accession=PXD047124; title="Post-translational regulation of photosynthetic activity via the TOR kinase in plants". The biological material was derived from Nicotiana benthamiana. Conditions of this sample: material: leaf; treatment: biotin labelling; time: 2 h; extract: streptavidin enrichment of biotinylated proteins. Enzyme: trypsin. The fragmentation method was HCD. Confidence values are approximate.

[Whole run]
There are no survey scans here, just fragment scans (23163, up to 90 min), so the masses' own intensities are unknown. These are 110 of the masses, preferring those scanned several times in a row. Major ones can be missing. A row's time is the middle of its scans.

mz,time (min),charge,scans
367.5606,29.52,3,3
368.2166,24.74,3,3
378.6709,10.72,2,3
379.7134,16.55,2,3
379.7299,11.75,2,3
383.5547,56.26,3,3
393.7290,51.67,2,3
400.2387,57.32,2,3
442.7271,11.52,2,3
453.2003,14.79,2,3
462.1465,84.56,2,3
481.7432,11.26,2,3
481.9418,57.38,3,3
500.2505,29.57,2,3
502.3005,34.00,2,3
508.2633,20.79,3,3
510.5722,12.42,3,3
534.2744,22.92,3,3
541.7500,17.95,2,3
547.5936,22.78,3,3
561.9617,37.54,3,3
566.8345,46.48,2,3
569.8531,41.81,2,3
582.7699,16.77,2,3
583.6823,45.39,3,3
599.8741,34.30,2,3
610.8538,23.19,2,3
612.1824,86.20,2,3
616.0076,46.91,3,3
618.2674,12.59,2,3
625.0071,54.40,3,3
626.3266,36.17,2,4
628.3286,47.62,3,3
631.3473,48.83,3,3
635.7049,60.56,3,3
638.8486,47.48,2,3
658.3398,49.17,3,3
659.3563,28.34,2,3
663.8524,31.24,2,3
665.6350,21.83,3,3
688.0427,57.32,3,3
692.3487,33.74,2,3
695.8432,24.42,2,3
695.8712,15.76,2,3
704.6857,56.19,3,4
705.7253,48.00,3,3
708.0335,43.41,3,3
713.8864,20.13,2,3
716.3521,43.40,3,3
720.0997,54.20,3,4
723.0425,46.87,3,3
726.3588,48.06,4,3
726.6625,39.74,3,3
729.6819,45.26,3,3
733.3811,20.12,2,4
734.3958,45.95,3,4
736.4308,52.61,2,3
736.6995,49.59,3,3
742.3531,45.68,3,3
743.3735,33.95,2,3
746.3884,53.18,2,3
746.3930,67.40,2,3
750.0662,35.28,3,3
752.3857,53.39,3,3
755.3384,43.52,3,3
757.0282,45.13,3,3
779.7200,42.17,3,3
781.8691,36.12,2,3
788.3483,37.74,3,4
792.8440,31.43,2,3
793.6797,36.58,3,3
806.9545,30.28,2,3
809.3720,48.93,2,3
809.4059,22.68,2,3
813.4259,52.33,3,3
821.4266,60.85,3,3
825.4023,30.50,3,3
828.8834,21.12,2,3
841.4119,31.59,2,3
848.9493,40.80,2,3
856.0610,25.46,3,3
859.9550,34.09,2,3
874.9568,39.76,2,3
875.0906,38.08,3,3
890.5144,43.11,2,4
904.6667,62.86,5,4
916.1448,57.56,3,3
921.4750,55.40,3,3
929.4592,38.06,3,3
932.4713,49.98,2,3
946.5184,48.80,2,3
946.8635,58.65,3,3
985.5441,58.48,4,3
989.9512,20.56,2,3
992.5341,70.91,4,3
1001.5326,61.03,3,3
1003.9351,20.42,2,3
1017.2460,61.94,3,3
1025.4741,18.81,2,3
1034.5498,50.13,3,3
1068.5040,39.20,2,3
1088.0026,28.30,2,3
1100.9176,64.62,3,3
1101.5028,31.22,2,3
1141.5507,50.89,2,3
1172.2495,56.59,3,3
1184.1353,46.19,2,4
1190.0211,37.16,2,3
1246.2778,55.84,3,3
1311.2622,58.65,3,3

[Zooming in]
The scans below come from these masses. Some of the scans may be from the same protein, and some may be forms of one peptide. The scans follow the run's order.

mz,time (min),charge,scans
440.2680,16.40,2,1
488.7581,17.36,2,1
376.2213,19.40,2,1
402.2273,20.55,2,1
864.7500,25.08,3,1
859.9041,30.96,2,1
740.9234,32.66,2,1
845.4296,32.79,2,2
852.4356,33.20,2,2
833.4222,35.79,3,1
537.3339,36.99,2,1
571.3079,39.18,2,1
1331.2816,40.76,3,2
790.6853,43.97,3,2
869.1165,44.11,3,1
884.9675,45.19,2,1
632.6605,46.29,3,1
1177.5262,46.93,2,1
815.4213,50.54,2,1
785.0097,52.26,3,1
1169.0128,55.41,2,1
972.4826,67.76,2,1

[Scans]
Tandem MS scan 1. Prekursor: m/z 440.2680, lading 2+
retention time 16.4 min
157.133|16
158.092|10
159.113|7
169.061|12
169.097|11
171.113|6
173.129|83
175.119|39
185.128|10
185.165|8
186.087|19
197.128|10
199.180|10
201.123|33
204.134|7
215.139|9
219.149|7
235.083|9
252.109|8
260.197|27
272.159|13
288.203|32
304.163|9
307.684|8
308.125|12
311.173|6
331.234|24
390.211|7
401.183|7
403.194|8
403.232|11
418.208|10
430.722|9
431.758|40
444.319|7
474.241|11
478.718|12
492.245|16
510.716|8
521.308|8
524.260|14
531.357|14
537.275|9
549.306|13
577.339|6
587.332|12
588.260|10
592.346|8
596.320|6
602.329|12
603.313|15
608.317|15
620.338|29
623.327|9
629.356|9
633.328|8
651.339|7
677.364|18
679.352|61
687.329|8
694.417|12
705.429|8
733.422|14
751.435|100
Putative IDs:
1. KGYSIALK 0.99
Source protein: Large ribosomal subunit protein bL32c (rpl32, Q3C1N8, Nicotiana sylvestris)
Assignments:
260.197 → y2+
331.234 → y3+
444.319 → y4+
531.357 → y5+
694.417 → y6+
751.435 → y7+
549.306 → b5+
620.338 → b6+
733.422 → b7+
169.097 → b2-NH3+
418.208 → b4-H2O+
602.329 → b6-H2O+
603.313 → b6-NH3+
521.308 → a5+
592.346 → a6+
705.429 → a7+
431.758 → parent-NH3++
272.159 → internal SIA
308.125 → internal GYS

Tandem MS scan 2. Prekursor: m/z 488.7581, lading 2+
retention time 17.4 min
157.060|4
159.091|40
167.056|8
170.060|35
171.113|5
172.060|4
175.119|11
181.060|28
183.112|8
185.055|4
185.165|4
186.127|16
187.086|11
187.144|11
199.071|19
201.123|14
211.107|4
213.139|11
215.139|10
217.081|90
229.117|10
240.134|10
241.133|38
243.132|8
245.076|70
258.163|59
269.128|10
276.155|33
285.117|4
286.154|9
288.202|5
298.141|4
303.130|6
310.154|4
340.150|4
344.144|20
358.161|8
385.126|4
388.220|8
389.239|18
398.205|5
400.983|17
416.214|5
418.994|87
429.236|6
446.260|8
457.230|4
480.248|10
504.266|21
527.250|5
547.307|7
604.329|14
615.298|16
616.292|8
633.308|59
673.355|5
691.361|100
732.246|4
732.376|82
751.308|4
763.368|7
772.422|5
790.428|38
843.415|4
Putative IDs:
1. WVSGTGIEK 0.99
Source protein: Ribulose bisphosphate carboxylase/oxygenase activase 1, chloroplastic (Q40460, Nicotiana tabacum)
Assignments:
276.155 → y2+
389.239 → y3+
446.260 → y4+
547.307 → y5+
604.329 → y6+
691.361 → y7+
790.428 → y8+
286.154 → b2+
429.236 → y4-NH3+
673.355 → y7-H2O+
772.422 → y8-H2O+
258.163 → a2+
480.248 → parent-NH3++
303.130 → internal SGTG
159.091 → Imm-W
Probably co-isolated: DEVEDLEK/2 at m/z 488.73, with b2+ 245.076, b3+ 344.144, y4+ 504.266, y5+ 633.308, y6+ 732.376

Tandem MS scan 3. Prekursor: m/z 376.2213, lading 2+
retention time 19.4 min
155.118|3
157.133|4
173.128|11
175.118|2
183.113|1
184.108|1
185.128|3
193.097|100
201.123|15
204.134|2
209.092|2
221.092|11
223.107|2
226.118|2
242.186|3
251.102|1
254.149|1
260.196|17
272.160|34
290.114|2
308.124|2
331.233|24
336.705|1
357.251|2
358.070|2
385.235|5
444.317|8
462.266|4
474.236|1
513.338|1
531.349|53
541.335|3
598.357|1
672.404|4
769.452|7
Compared with scan 1, the neutral mass is about 128.09 Da lighter. Shared peaks include that scan's y2+, y3+, y4+ and y5+.
Putative IDs:
1. GYSIALK 0.98
Source protein: Large ribosomal subunit protein bL32c (rpl32, Q3C1N8, Nicotiana sylvestris)
Assignments:
260.196 → y2+
331.233 → y3+
444.317 → y4+
531.349 → y5+
221.092 → b2+
308.124 → b3+
242.186 → y2-H2O+
513.338 → y5-H2O+
290.114 → b3-H2O+
474.236 → b5-H2O+
193.097 → a2+
157.133 → internal IA-CO
173.128 → internal SI-CO
183.113 → internal SI-H2O
185.128 → internal IA
201.123 → internal SI
223.107 → internal YS-CO
251.102 → internal YS
254.149 → internal SIA-H2O
272.160 → internal SIA

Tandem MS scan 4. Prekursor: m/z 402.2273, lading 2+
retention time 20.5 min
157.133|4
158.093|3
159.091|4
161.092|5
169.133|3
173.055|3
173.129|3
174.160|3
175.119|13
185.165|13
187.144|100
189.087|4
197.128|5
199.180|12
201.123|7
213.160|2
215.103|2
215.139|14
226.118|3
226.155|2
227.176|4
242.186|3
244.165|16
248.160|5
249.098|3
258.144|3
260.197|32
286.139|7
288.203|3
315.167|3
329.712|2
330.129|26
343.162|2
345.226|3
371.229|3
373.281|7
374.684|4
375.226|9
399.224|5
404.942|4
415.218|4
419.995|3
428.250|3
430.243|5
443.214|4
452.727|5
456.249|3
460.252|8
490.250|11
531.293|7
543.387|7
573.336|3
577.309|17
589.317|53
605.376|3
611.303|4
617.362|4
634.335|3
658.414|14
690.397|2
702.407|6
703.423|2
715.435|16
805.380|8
Putative IDs:
1. TIVDDLK 0.80
Source protein: Guanine nucleotide-binding protein subunit beta-like protein (LOC104227796, A0A1U7WMC0, Nicotiana sylvestris), if the peptide is right
Assignments:
260.197 → y2+
375.226 → y3+
490.250 → y4+
589.317 → y5+
702.407 → y6+
215.139 → b2+
242.186 → y2-H2O+
197.128 → b2-H2O+
187.144 → a2+
185.165 → internal IV-CO
213.160 → internal IV
215.103 → internal VD
330.129 → internal VDD
443.214 → internal IVDD

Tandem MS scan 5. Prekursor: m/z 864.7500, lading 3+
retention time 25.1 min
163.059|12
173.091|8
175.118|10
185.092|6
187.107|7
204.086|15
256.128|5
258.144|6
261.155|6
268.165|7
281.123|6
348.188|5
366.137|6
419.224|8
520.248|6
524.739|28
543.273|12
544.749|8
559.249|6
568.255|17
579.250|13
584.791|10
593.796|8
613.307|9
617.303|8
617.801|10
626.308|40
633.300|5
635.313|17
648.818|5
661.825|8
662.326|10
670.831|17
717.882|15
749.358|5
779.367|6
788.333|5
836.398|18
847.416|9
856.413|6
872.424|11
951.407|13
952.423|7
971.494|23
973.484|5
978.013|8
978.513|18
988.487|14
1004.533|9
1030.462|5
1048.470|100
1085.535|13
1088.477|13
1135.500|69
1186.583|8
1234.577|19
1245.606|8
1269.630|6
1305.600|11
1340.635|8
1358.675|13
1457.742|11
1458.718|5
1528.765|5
Putative IDs:
1. ATLAGHTGYVNTTAVSPDGSLC[Carbamidomethyl]ASGGK 0.99
Source protein: Guanine nucleotide-binding protein subunit beta-like protein (LOC104227796, A0A1U7WMC0, Nicotiana sylvestris)
Assignments:
261.155 → y3+
348.188 → y4+
419.224 → y5+
579.250 → y6+
779.367 → y8+
836.398 → y9+
951.407 → y10+
1048.470 → y11+
524.739 → y11++
1135.500 → y12+
568.255 → y12++
1234.577 → y13+
1305.600 → y14+
173.091 → b2+
872.424 → b9+
971.494 → b10+
1085.535 → b11+
543.273 → b11++
1186.583 → b12+
593.796 → b12++
1358.675 → b14+
1457.742 → b15+
187.107 → y2-NH3+
281.123 → y6-H2O++
1030.462 → y11-H2O+
559.249 → y12-H2O++
268.165 → b3-H2O+
584.791 → b12-H2O++
1269.630 → b13-H2O+
635.313 → b13-H2O++
670.831 → b14-H2O++
185.092 → internal SP
258.144 → internal AVS

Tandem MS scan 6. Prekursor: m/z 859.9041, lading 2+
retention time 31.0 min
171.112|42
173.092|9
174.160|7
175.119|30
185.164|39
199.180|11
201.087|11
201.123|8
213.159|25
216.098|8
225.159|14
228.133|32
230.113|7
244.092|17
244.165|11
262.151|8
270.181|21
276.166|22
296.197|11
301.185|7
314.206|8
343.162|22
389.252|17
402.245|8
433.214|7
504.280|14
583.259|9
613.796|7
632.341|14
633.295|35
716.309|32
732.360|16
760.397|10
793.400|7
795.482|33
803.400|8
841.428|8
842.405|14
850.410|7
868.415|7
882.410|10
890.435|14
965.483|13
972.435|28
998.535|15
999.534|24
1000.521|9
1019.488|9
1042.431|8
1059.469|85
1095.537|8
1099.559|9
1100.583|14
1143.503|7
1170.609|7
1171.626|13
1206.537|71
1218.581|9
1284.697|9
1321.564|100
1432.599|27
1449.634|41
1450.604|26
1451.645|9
Putative IDs:
1. GLVQDFSD[Dehydrated]DQQDITR 0.45
2. GLVQDFSDD[Dehydrated]QQDITR 0.45
These differ only in where the modification sits.
Source protein: Ribulose bisphosphate carboxylase/oxygenase activase 1, chloroplastic (Q40460, Nicotiana tabacum)
Assignments, assuming the first:
175.119 → y1+
276.166 → y2+
389.252 → y3+
504.280 → y4+
632.341 → y5+
760.397 → y6+
972.435 → y8+
1059.469 → y9+
1206.537 → y10+
1321.564 → y11+
1449.634 → y12+
171.112 → b2+
270.181 → b3+
1432.599 → y12-NH3+
716.309 → y12-H2O++
185.164 → internal LV-CO
213.159 → internal LV
216.098 → internal QD-CO
228.133 → internal VQ
244.092 → internal QD
343.162 → internal VQD

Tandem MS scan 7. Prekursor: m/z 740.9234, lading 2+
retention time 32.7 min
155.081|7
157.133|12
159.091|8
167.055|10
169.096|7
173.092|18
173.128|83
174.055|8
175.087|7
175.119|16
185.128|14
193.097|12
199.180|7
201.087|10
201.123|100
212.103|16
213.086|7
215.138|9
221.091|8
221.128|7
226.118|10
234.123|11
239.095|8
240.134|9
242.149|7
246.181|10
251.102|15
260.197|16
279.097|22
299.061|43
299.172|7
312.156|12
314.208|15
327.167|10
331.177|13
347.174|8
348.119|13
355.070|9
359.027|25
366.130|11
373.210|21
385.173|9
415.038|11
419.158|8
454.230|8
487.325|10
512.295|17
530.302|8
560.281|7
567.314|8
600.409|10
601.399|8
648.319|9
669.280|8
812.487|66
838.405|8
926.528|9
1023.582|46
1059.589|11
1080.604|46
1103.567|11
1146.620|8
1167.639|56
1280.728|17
Putative IDs:
1. SILSGPNPDLQIVK 0.99
Source protein: Uncharacterized protein At2g34460, chloroplastic-like (LOC104211639, A0A1U7UXY7, Nicotiana sylvestris)
Assignments:
246.181 → y2+
487.325 → y4+
600.409 → y5+
812.487 → y7+
926.528 → y8+
1023.582 → y9+
512.295 → y9++
1080.604 → y10+
1167.639 → y11+
1280.728 → y12+
201.123 → b2+
314.208 → b3+
173.128 → a2+
155.081 → internal GP
212.103 → internal PN
213.086 → internal PD
242.149 → internal LQ
454.230 → internal PDLQ
567.314 → internal PDLQI

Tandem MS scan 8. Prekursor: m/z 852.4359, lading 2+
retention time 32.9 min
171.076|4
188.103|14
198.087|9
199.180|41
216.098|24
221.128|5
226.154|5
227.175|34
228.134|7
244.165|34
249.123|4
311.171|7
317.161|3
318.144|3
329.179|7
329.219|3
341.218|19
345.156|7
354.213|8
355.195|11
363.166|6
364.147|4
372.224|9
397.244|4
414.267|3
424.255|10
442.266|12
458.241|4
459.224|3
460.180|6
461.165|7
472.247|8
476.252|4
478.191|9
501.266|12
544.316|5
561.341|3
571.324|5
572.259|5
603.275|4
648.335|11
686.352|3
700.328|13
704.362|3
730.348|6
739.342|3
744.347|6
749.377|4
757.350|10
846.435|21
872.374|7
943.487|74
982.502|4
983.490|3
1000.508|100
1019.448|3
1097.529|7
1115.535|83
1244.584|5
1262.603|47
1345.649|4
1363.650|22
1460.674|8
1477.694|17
Putative IDs: no confident match

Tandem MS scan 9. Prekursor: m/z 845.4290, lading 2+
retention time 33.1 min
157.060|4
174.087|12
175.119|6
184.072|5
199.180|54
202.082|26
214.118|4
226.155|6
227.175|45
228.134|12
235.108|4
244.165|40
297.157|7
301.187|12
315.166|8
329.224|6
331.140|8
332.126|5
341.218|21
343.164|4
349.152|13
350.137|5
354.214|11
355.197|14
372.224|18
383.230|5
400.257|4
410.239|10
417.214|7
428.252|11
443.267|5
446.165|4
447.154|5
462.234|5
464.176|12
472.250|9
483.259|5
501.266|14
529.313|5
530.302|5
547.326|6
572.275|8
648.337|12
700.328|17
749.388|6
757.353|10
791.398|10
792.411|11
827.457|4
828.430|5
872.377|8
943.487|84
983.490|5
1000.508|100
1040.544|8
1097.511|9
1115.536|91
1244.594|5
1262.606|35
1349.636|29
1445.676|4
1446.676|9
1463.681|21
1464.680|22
Putative IDs:
1. LLNSFDGPPTFEQPK 0.99
Source protein: Ribulose bisphosphate carboxylase/oxygenase activase 1, chloroplastic (Q40460, Nicotiana tabacum) (or a close relative)
Assignments:
244.165 → y2+
372.224 → y3+
501.266 → y4+
648.337 → y5+
749.388 → y6+
943.487 → y8+
472.250 → y8++
1000.508 → y9+
1115.536 → y10+
1262.606 → y11+
1349.636 → y12+
1463.681 → y13+
227.175 → b2+
341.218 → b3+
428.252 → b4+
226.155 → y2-H2O+
354.214 → y3-H2O+
355.197 → y3-NH3+
483.259 → y4-H2O+
828.430 → y7-H2O+
983.490 → y9-NH3+
1244.594 → y11-H2O+
1445.676 → y13-H2O+
410.239 → b4-H2O+
199.180 → a2+
400.257 → a4+
174.087 → internal NS-CO
184.072 → internal NS-H2O
202.082 → internal NS
228.134 → internal LN
235.108 → internal SF
297.157 → internal LNS-H2O
315.166 → internal LNS
331.140 → internal NSF-H2O
332.126 → internal SFD-H2O
349.152 → internal NSF
350.137 → internal SFD
462.234 → internal LNSF
464.176 → internal NSFD
572.275 → internal PPTFE
700.328 → internal PPTFEQ
1464.680 → y13+ isotope

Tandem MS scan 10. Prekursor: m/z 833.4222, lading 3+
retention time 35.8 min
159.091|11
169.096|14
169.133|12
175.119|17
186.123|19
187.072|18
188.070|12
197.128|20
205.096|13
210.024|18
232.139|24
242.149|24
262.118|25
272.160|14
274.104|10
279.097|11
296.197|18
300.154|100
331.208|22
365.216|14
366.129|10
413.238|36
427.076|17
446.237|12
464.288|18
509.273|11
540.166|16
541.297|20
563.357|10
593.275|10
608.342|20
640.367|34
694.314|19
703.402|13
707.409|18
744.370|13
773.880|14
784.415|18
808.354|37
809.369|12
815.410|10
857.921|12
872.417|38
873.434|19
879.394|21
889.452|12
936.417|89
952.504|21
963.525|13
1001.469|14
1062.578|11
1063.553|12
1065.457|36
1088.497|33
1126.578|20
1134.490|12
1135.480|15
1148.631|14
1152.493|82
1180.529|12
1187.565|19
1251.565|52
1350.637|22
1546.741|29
Putative IDs:
1. DAILQVGSPAPVVVSEGANTM[Oxidation]DVGR 0.99
Source protein: 2-hydroxyacyl-CoA lyase (LOC104211662, A0A1U7V9V6, Nicotiana sylvestris)
Assignments:
175.119 → y1+
232.139 → y2+
331.208 → y3+
446.237 → y4+
593.275 → y5+
694.314 → y6+
808.354 → y7+
879.394 → y8+
936.417 → y9+
1065.457 → y10+
1152.493 → y11+
1251.565 → y12+
1350.637 → y13+
1546.741 → y15+
773.880 → y15++
857.921 → y17++
187.072 → b2+
300.154 → b3+
413.238 → b4+
541.297 → b5+
640.367 → b6+
784.415 → b8+
952.504 → b10+
1148.631 → b12+
872.417 → y9-CH4SO+
1088.497 → y11-CH4SO+
1134.490 → y11-H2O+
1135.480 → y11-NH3+
1187.565 → y12-CH4SO+
272.160 → a3+
169.096 → internal PA
169.133 → internal PV-CO
197.128 → internal PV
242.149 → internal LQ
274.104 → internal SEG
296.197 → internal PVV
365.216 → internal PAPV
464.288 → internal PAPVV
563.357 → internal PAPVVV

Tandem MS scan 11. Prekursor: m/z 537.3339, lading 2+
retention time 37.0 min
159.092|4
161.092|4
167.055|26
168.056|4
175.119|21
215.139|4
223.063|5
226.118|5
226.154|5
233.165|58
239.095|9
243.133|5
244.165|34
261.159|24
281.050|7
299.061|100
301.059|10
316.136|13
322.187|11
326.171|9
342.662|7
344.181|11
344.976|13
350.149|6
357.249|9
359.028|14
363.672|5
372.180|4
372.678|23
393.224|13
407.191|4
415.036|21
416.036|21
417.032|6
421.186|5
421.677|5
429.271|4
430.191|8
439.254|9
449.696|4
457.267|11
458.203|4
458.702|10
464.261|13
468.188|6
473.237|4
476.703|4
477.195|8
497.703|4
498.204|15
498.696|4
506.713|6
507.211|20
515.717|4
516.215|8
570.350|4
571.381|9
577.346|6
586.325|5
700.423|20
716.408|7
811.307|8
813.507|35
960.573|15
Putative IDs:
1. IFIETILPK 0.99
Source protein: Cystathionine gamma-synthase 1, chloroplastic (CGS1, Q9ZPL5, Nicotiana tabacum)
Assignments:
244.165 → y2+
357.249 → y3+
571.381 → y5+
700.423 → y6+
813.507 → y7+
960.573 → y8+
261.159 → b2+
226.154 → y2-H2O+
586.325 → b5-H2O+
233.165 → a2+
326.171 → internal IET-H2O
344.181 → internal IET
457.267 → internal IETI

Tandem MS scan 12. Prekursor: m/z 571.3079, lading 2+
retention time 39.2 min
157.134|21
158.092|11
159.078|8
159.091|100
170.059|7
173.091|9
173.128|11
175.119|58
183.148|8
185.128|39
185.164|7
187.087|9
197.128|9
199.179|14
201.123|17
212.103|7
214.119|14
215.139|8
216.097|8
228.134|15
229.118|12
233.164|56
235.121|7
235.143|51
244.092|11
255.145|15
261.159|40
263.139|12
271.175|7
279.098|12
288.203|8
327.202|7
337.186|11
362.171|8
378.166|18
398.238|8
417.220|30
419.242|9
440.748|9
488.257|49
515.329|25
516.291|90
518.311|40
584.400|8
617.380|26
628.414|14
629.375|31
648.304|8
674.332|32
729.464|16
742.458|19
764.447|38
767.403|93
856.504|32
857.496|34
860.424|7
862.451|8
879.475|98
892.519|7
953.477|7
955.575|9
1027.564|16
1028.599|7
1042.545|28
Putative IDs:
1. VYDFVVMLR 0.99
Source protein: glutathione transferase (LOC104227477, A0A1U7WL63, Nicotiana sylvestris)
Assignments:
175.119 → y1+
288.203 → y2+
419.242 → y3+
518.311 → y4+
617.380 → y5+
764.447 → y6+
879.475 → y7+
1042.545 → y8+
263.139 → b2+
378.166 → b3+
158.092 → y1-NH3+
271.175 → y2-NH3+
862.451 → y7-NH3+
235.143 → a2+
362.171 → internal DFV
Probably co-isolated: LAVNLIPFPR/2 at m/z 570.35, with b2+ 185.128, b4+ 398.238, y4+ 516.291, y5+ 629.375, y6+ 742.458, y7+ 856.504, y8+ 955.575

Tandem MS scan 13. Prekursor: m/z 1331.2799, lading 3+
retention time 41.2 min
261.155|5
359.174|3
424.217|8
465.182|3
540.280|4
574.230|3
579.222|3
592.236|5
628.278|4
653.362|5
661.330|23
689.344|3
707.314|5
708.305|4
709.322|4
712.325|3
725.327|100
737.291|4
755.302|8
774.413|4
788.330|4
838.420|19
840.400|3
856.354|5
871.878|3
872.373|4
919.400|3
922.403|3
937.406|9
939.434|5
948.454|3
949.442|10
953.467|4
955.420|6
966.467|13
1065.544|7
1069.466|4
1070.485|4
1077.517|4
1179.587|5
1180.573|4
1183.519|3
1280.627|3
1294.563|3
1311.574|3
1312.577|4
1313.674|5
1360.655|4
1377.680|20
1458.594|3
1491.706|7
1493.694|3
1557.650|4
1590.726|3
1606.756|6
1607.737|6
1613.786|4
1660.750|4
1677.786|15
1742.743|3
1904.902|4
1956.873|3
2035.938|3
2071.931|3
Putative IDs:
1. MGGTTQYTVNNQM[Dioxidation]VNATLMNIADNPTNVQLPGM[Oxidation]YNK 0.75
2. M[Dioxidation]GGTTQYTVNNQMVNATLMNIADNPTNVQLPGM[Oxidation]YNK 0.10
These differ only in where the modification sits.
Source protein: Ribulose bisphosphate carboxylase/oxygenase activase 1, chloroplastic (Q40460, Nicotiana tabacum) (or a close relative)
Assignments, assuming the first:
261.155 → y2+
424.217 → y3+
628.278 → y5+
725.327 → y6+
838.420 → y7+
966.467 → y8+
1065.544 → y9+
1179.587 → y10+
1280.627 → y11+
1377.680 → y12+
689.344 → y12++
1491.706 → y13+
1606.756 → y14+
1677.786 → y15+
1904.902 → y17+
2035.938 → y18+
939.434 → b9+
1458.594 → b13+
1557.650 → b14+
1742.743 → b16+
1956.873 → b18+
661.330 → y6-CH4SO+
708.305 → y6-NH3+
774.413 → y7-CH4SO+
949.442 → y8-NH3+
1313.674 → y12-CH4SO+
1360.655 → y12-NH3+
1613.786 → y15-CH4SO+
1660.750 → y15-NH3+
922.403 → b9-NH3+
359.174 → internal LMN
465.182 → internal PGM[Oxidation]Y
540.280 → internal PTNVQ
579.222 → internal PGM[Oxidation]YN
653.362 → internal PTNVQL

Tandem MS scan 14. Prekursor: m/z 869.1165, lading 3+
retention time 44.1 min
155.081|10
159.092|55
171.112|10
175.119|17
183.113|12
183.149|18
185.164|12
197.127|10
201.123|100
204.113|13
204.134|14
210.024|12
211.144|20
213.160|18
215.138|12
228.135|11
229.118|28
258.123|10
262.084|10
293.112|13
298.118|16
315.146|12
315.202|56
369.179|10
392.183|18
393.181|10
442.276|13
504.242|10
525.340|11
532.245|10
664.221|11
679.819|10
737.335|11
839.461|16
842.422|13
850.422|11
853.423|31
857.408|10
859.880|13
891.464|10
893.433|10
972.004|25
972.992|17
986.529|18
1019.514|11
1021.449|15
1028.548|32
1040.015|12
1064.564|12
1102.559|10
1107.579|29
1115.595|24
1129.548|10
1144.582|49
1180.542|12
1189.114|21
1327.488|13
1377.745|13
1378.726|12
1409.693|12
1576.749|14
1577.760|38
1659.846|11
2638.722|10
Putative IDs:
1. DIYSALNAVSGHYVSFGPTTPIPAK 0.90
Source protein: Photosystem II repair protein PSB27-H1, chloroplastic (LOC104235950, A0A1U7XMA9, Nicotiana sylvestris)
Assignments:
315.202 → y3+
525.340 → y5+
1377.745 → y13+
972.004 → y19++
1028.548 → y20++
1107.579 → y22++
1189.114 → y23++
229.118 → b2+
392.183 → b3+
1577.760 → b15+
532.245 → b5-H2O+
201.123 → a2+

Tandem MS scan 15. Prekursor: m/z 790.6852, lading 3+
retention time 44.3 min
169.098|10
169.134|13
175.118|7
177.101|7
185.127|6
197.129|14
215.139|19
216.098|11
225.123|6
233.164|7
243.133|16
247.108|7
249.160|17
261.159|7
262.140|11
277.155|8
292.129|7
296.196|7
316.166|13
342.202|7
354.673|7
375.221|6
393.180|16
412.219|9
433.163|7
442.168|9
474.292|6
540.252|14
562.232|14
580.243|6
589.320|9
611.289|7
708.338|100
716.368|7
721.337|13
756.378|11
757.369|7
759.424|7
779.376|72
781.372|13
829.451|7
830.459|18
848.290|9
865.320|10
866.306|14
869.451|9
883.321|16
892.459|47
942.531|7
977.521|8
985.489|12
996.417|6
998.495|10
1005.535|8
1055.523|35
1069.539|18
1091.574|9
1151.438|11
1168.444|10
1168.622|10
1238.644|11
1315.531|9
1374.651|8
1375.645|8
Putative IDs:
1. QYNM[Oxidation]DNTLDGFYIAPAFMDK 0.99
Source protein: a variant or close relative of Ribulose bisphosphate carboxylase/oxygenase activase 1, chloroplastic (Q40460, Nicotiana tabacum)
Assignments:
262.140 → y2+
393.180 → y3+
540.252 → y4+
611.289 → y5+
708.338 → y6+
354.673 → y6++
779.376 → y7+
892.459 → y8+
1055.523 → y9+
1374.651 → y12+
292.129 → b2+
883.321 → b7+
996.417 → b8+
1168.444 → b10+
1315.531 → b11+
865.320 → b7-H2O+
866.306 → b7-NH3+
1151.438 → b10-NH3+
169.098 → internal AP
185.127 → internal IA
197.129 → internal TL-H2O
215.139 → internal TL
216.098 → internal NT
249.160 → internal YI-CO
277.155 → internal YI
316.166 → internal PAF
562.232 → internal PAFMD
1375.645 → y12+ isotope

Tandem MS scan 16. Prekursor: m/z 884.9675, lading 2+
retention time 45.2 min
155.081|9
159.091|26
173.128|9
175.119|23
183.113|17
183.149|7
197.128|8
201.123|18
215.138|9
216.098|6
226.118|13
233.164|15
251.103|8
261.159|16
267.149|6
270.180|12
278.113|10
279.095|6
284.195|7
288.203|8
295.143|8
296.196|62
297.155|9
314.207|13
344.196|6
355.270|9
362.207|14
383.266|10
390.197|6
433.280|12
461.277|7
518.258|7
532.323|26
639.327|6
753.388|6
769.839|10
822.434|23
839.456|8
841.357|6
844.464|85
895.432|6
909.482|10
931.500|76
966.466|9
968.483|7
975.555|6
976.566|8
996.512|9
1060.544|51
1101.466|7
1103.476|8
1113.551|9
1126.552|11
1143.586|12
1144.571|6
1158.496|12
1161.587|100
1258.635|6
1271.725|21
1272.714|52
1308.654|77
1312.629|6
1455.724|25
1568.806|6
Putative IDs:
1. VTLFFTESPTNPFLR 0.99
Source protein: a variant or close relative of Cystathionine gamma-synthase 1, chloroplastic (CGS1, Q9ZPL5, Nicotiana tabacum)
Assignments:
175.119 → y1+
288.203 → y2+
532.323 → y4+
844.464 → y7+
931.500 → y8+
1060.544 → y9+
1161.587 → y10+
1308.654 → y11+
1455.724 → y12+
1568.806 → y13+
201.123 → b2+
314.207 → b3+
461.277 → b4+
1143.586 → y10-H2O+
1144.571 → y10-NH3+
183.113 → b2-H2O+
296.196 → b3-H2O+
173.128 → a2+
433.280 → a4+
197.128 → internal TL-H2O
215.138 → internal TL
216.098 → internal TN
233.164 → internal LF-CO
261.159 → internal LF
267.149 → internal FF-CO
295.143 → internal FF
344.196 → internal TLF-H2O
362.207 → internal TLF
Probably co-isolated: WPLGWPVGGYPGPQGPYYC[Carbamidomethyl]GAGADK/3 at m/z 884.07, with y4+ 390.197, y6+ 518.258, y10+ 1101.466, b10+ 1113.551

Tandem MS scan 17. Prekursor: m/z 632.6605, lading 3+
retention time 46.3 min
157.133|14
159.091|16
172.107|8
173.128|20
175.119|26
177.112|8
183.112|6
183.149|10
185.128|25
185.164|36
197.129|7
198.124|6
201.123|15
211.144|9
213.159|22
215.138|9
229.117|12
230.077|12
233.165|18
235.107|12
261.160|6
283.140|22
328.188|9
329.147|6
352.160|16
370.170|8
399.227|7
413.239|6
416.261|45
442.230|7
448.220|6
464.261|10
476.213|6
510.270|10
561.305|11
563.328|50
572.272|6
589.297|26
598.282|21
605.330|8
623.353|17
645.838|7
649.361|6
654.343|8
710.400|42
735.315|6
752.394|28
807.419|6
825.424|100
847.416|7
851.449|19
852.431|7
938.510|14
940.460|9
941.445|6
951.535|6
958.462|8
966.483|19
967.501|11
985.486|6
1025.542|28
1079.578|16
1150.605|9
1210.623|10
Putative IDs:
1. IVDNFPGQSIDFFGALR 0.99
Source protein: Ribulose bisphosphate carboxylase/oxygenase activase 1, chloroplastic (Q40460, Nicotiana tabacum)
Assignments:
175.119 → y1+
416.261 → y4+
563.328 → y5+
710.400 → y6+
825.424 → y7+
938.510 → y8+
1025.542 → y9+
1210.623 → y11+
654.343 → y12++
213.159 → b2+
328.188 → b3+
442.230 → b4+
589.297 → b5+
958.462 → b9+
807.419 → y7-H2O+
572.272 → b5-NH3+
940.460 → b9-H2O+
941.445 → b9-NH3+
185.164 → a2+
561.305 → a5+
157.133 → internal AL-CO
173.128 → internal SI-CO
183.112 → internal SI-H2O
185.128 → internal AL
201.123 → internal SI
229.117 → internal ID
230.077 → internal DN
283.140 → internal PGQ
329.147 → internal VDN
370.170 → internal PGQS
476.213 → internal VDNF
598.282 → internal PGQSID

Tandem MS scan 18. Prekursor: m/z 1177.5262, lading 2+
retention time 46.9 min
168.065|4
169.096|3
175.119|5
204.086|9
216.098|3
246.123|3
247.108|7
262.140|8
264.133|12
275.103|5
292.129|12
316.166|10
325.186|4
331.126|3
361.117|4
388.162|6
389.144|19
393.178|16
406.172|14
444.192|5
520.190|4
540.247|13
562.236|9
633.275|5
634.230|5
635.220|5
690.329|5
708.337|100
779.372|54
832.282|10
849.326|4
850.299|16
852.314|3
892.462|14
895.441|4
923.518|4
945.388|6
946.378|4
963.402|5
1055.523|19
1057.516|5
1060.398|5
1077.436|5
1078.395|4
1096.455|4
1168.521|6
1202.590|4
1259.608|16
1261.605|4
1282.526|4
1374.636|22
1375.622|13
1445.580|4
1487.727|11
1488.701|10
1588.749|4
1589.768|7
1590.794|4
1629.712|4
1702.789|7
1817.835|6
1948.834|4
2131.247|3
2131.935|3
Against scan 15, this peptide measures about 16.00 Da lighter. Shared peaks include scan 15's y2+, y3+, y4+, y6+, y7+, y8+, y9+ and y12+.
Putative IDs:
1. QYNMDNTLDGFYIAPAFMDK 0.99
Source protein: a variant or close relative of Ribulose bisphosphate carboxylase/oxygenase activase 1, chloroplastic (Q40460, Nicotiana tabacum)
Assignments:
262.140 → y2+
393.178 → y3+
540.247 → y4+
708.337 → y6+
779.372 → y7+
892.462 → y8+
1055.523 → y9+
1202.590 → y10+
1259.608 → y11+
1374.636 → y12+
1487.727 → y13+
1817.835 → y16+
292.129 → b2+
406.172 → b3+
690.329 → y6-H2O+
275.103 → b2-NH3+
388.162 → b3-H2O+
389.144 → b3-NH3+
520.190 → b4-NH3+
634.230 → b5-H2O+
849.326 → b7-H2O+
850.299 → b7-NH3+
1077.436 → b9-H2O+
264.133 → a2+
1168.521 → parent-H2O++
169.096 → internal AP
216.098 → internal NT
316.166 → internal PAF
331.126 → internal DNT
361.117 → internal NMD

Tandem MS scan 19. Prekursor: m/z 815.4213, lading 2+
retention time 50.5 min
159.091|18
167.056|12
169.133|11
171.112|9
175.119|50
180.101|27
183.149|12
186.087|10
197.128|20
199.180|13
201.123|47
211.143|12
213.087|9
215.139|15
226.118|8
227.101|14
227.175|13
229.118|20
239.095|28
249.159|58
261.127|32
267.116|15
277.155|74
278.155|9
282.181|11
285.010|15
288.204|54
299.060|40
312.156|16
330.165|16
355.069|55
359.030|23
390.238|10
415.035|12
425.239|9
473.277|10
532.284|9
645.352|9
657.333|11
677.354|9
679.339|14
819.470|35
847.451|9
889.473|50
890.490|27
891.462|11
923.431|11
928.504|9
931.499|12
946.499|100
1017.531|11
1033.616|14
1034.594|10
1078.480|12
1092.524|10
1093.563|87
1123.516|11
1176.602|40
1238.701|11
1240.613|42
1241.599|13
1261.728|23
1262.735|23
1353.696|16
Putative IDs:
1. YLIM[Oxidation]FGPLFEDLR 0.99
Source protein: a variant or close relative of Bacterial Ig-like domain-containing protein (LOC107814239, A0A1S4C1S8, Nicotiana tabacum)
Assignments:
175.119 → y1+
288.204 → y2+
679.339 → y5+
889.473 → y7+
946.499 → y8+
1093.563 → y9+
1240.613 → y10+
1353.696 → y11+
677.354 → y11++
277.155 → b2+
390.238 → b3+
928.504 → y8-H2O+
1176.602 → y10-CH4SO+
645.352 → y11-CH4SO++
473.277 → b4-CH4SO+
249.159 → a2+

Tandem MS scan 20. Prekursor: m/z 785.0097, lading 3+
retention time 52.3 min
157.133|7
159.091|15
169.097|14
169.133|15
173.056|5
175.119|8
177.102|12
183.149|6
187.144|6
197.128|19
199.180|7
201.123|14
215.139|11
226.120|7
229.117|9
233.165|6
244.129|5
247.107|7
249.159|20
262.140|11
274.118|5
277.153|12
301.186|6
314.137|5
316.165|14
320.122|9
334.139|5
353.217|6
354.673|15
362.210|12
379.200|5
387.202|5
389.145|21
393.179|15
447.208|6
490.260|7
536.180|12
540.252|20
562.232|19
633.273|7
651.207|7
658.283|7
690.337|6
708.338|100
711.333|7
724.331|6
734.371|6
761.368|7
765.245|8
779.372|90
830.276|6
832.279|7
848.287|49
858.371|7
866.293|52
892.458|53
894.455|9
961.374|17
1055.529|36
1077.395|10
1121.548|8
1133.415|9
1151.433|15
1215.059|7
Against scan 15, this peptide measures about 17.03 Da lighter. The peaks in common include that scan's y2+, y3+, y4+, y6+, y6++, y7+, y8+ and y9+. Shifted by that mass: that scan's b7+ to 866.293, b10+ to 1151.433.
Putative IDs:
1. [Gln->pyro-Glu]-QYNM[Oxidation]DNTLDGFYIAPAFMDK 0.99
Source protein: a variant or close relative of Ribulose bisphosphate carboxylase/oxygenase activase 1, chloroplastic (Q40460, Nicotiana tabacum)
Assignments:
262.140 → y2+
393.179 → y3+
540.252 → y4+
708.338 → y6+
354.673 → y6++
779.372 → y7+
892.458 → y8+
1055.529 → y9+
389.145 → b3+
536.180 → b4+
651.207 → b5+
765.245 → b6+
866.293 → b7+
1151.433 → b10+
244.129 → y2-H2O+
690.337 → y6-H2O+
761.368 → y7-H2O+
848.287 → b7-H2O+
961.374 → b8-H2O+
1077.395 → b9-NH3+
1133.415 → b10-H2O+
247.107 → a2+
169.097 → internal AP
173.056 → internal DG
187.144 → internal TL-CO
197.128 → internal TL-H2O
201.123 → internal LD-CO
215.139 → internal TL
229.117 → internal LD
249.159 → internal YI-CO
277.153 → internal YI
316.165 → internal PAF
320.122 → internal DGF
353.217 → internal IAPA
387.202 → internal APAF
447.208 → internal PAFM
562.232 → internal PAFMD

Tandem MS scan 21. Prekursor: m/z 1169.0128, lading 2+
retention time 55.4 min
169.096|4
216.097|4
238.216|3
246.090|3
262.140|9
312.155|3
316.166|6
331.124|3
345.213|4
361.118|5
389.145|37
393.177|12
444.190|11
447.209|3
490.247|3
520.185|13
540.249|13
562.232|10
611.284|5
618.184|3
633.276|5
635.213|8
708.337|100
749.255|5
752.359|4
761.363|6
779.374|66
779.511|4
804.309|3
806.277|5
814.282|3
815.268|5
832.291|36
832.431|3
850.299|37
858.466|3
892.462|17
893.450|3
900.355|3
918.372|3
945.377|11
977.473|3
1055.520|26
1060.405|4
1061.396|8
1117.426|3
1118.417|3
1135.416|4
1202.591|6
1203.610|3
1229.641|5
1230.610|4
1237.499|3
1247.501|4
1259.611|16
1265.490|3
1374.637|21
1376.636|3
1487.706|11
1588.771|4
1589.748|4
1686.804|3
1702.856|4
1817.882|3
Relative to scan 20, this peptide measures about 16.00 Da lighter. Recurring here: that scan's b3+, y2+, y3+, y4+, y6+, y7+, y8+ and y9+. Moved by the same mass: scan 20's b4+ to 520.185, b5+ to 635.213, b6+ to 749.255, b7+ to 850.299.
Putative IDs:
1. [Gln->pyro-Glu]-QYNMDNTLDGFYIAPAFMDK 0.99
Source protein: a variant or close relative of Ribulose bisphosphate carboxylase/oxygenase activase 1, chloroplastic (Q40460, Nicotiana tabacum)
Assignments:
262.140 → y2+
393.177 → y3+
540.249 → y4+
611.284 → y5+
708.337 → y6+
779.374 → y7+
892.462 → y8+
1055.520 → y9+
1202.591 → y10+
1259.611 → y11+
1374.637 → y12+
1588.771 → y14+
389.145 → b3+
520.185 → b4+
635.213 → b5+
749.255 → b6+
850.299 → b7+
761.363 → y7-H2O+
618.184 → b5-NH3+
832.291 → b7-H2O+
945.377 → b8-H2O+
1060.405 → b9-H2O+
1061.396 → b9-NH3+
1117.426 → b10-H2O+
1118.417 → b10-NH3+
169.096 → internal AP
216.097 → internal NT
246.090 → internal NM
316.166 → internal PAF
331.124 → internal DNT
361.118 → internal NMD
447.209 → internal PAFM
562.232 → internal PAFMD

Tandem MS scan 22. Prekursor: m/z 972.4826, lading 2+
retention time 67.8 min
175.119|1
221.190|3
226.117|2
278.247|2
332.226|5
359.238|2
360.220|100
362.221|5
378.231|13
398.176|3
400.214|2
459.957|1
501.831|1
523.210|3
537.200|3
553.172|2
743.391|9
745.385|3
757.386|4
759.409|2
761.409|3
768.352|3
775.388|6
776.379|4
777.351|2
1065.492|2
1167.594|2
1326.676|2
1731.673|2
Putative IDs: unassigned

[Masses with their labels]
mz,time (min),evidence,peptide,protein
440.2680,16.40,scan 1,KGYSIALK,rpl32
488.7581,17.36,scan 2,WVSGTGIEK,"Ribulose bisphosphate carboxylase/oxygenase activase 1, chloroplastic (Q40460)"
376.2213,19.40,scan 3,GYSIALK,rpl32
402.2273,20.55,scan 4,TIVDDLK (uncertain),"Guanine nucleotide-binding protein subunit beta-like protein (A0A1U7WMC0), if the peptide is right"
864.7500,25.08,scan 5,ATLAGHTGYVNTTAVSPDGSLC[Carbamidomethyl]ASGGK,Guanine nucleotide-binding protein subunit beta-like protein (A0A1U7WMC0)
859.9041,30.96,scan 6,GLVQDFSD[Dehydrated]DQQDITR (site uncertain),"Ribulose bisphosphate carboxylase/oxygenase activase 1, chloroplastic (Q40460)"
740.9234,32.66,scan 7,SILSGPNPDLQIVK,"Uncharacterized protein At2g34460, chloroplastic-like (A0A1U7UXY7)"
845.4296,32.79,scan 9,LLNSFDGPPTFEQPK,"Ribulose bisphosphate carboxylase/oxygenase activase 1, chloroplastic (Q40460) (or a close relative)"
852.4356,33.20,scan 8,no label,-
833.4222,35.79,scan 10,DAILQVGSPAPVVVSEGANTM[Oxidation]DVGR,2-hydroxyacyl-CoA lyase (A0A1U7V9V6)
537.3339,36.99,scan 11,IFIETILPK,CGS1
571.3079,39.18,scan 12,VYDFVVMLR,glutathione transferase (A0A1U7WL63)
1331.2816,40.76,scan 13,MGGTTQYTVNNQM[Dioxidation]VNATLMNIADNPTNVQLPGM[Oxidation]YNK (site uncertain),"Ribulose bisphosphate carboxylase/oxygenase activase 1, chloroplastic (Q40460) (or a close relative)"
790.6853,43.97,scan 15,QYNM[Oxidation]DNTLDGFYIAPAFMDK,"a variant or close relative of Ribulose bisphosphate carboxylase/oxygenase activase 1, chloroplastic (Q40460)"
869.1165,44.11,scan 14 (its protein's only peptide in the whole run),DIYSALNAVSGHYVSFGPTTPIPAK,"Photosystem II repair protein PSB27-H1, chloroplastic (A0A1U7XMA9) (rests on one peptide)"
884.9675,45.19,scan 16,VTLFFTESPTNPFLR,a variant or close relative of CGS1
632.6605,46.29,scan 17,IVDNFPGQSIDFFGALR,"Ribulose bisphosphate carboxylase/oxygenase activase 1, chloroplastic (Q40460)"
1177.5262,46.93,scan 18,QYNMDNTLDGFYIAPAFMDK,"a variant or close relative of Ribulose bisphosphate carboxylase/oxygenase activase 1, chloroplastic (Q40460)"
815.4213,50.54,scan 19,YLIM[Oxidation]FGPLFEDLR,a variant or close relative of Bacterial Ig-like domain-containing protein (A0A1S4C1S8)
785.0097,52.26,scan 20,[Gln->pyro-Glu]-QYNM[Oxidation]DNTLDGFYIAPAFMDK,"a variant or close relative of Ribulose bisphosphate carboxylase/oxygenase activase 1, chloroplastic (Q40460)"
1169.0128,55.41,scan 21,[Gln->pyro-Glu]-QYNMDNTLDGFYIAPAFMDK,"a variant or close relative of Ribulose bisphosphate carboxylase/oxygenase activase 1, chloroplastic (Q40460)"
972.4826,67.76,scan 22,no label,-

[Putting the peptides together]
- Scans 1 and 3: 2 peptides of Large ribosomal subunit protein bL32c (rpl32, Q3C1N8, Nicotiana sylvestris). These scans cover residues 23-30 of its 55 residues.
- Scans 2, 6, 9, 13, 15, 17, 18, 20 and 21: 6 peptides of Ribulose bisphosphate carboxylase/oxygenase activase 1, chloroplastic (Q40460, Nicotiana tabacum) or of its close relatives.
- Scans 11 and 16: 2 peptides of Cystathionine gamma-synthase 1, chloroplastic (CGS1, Q9ZPL5, Nicotiana tabacum) or of its close relatives.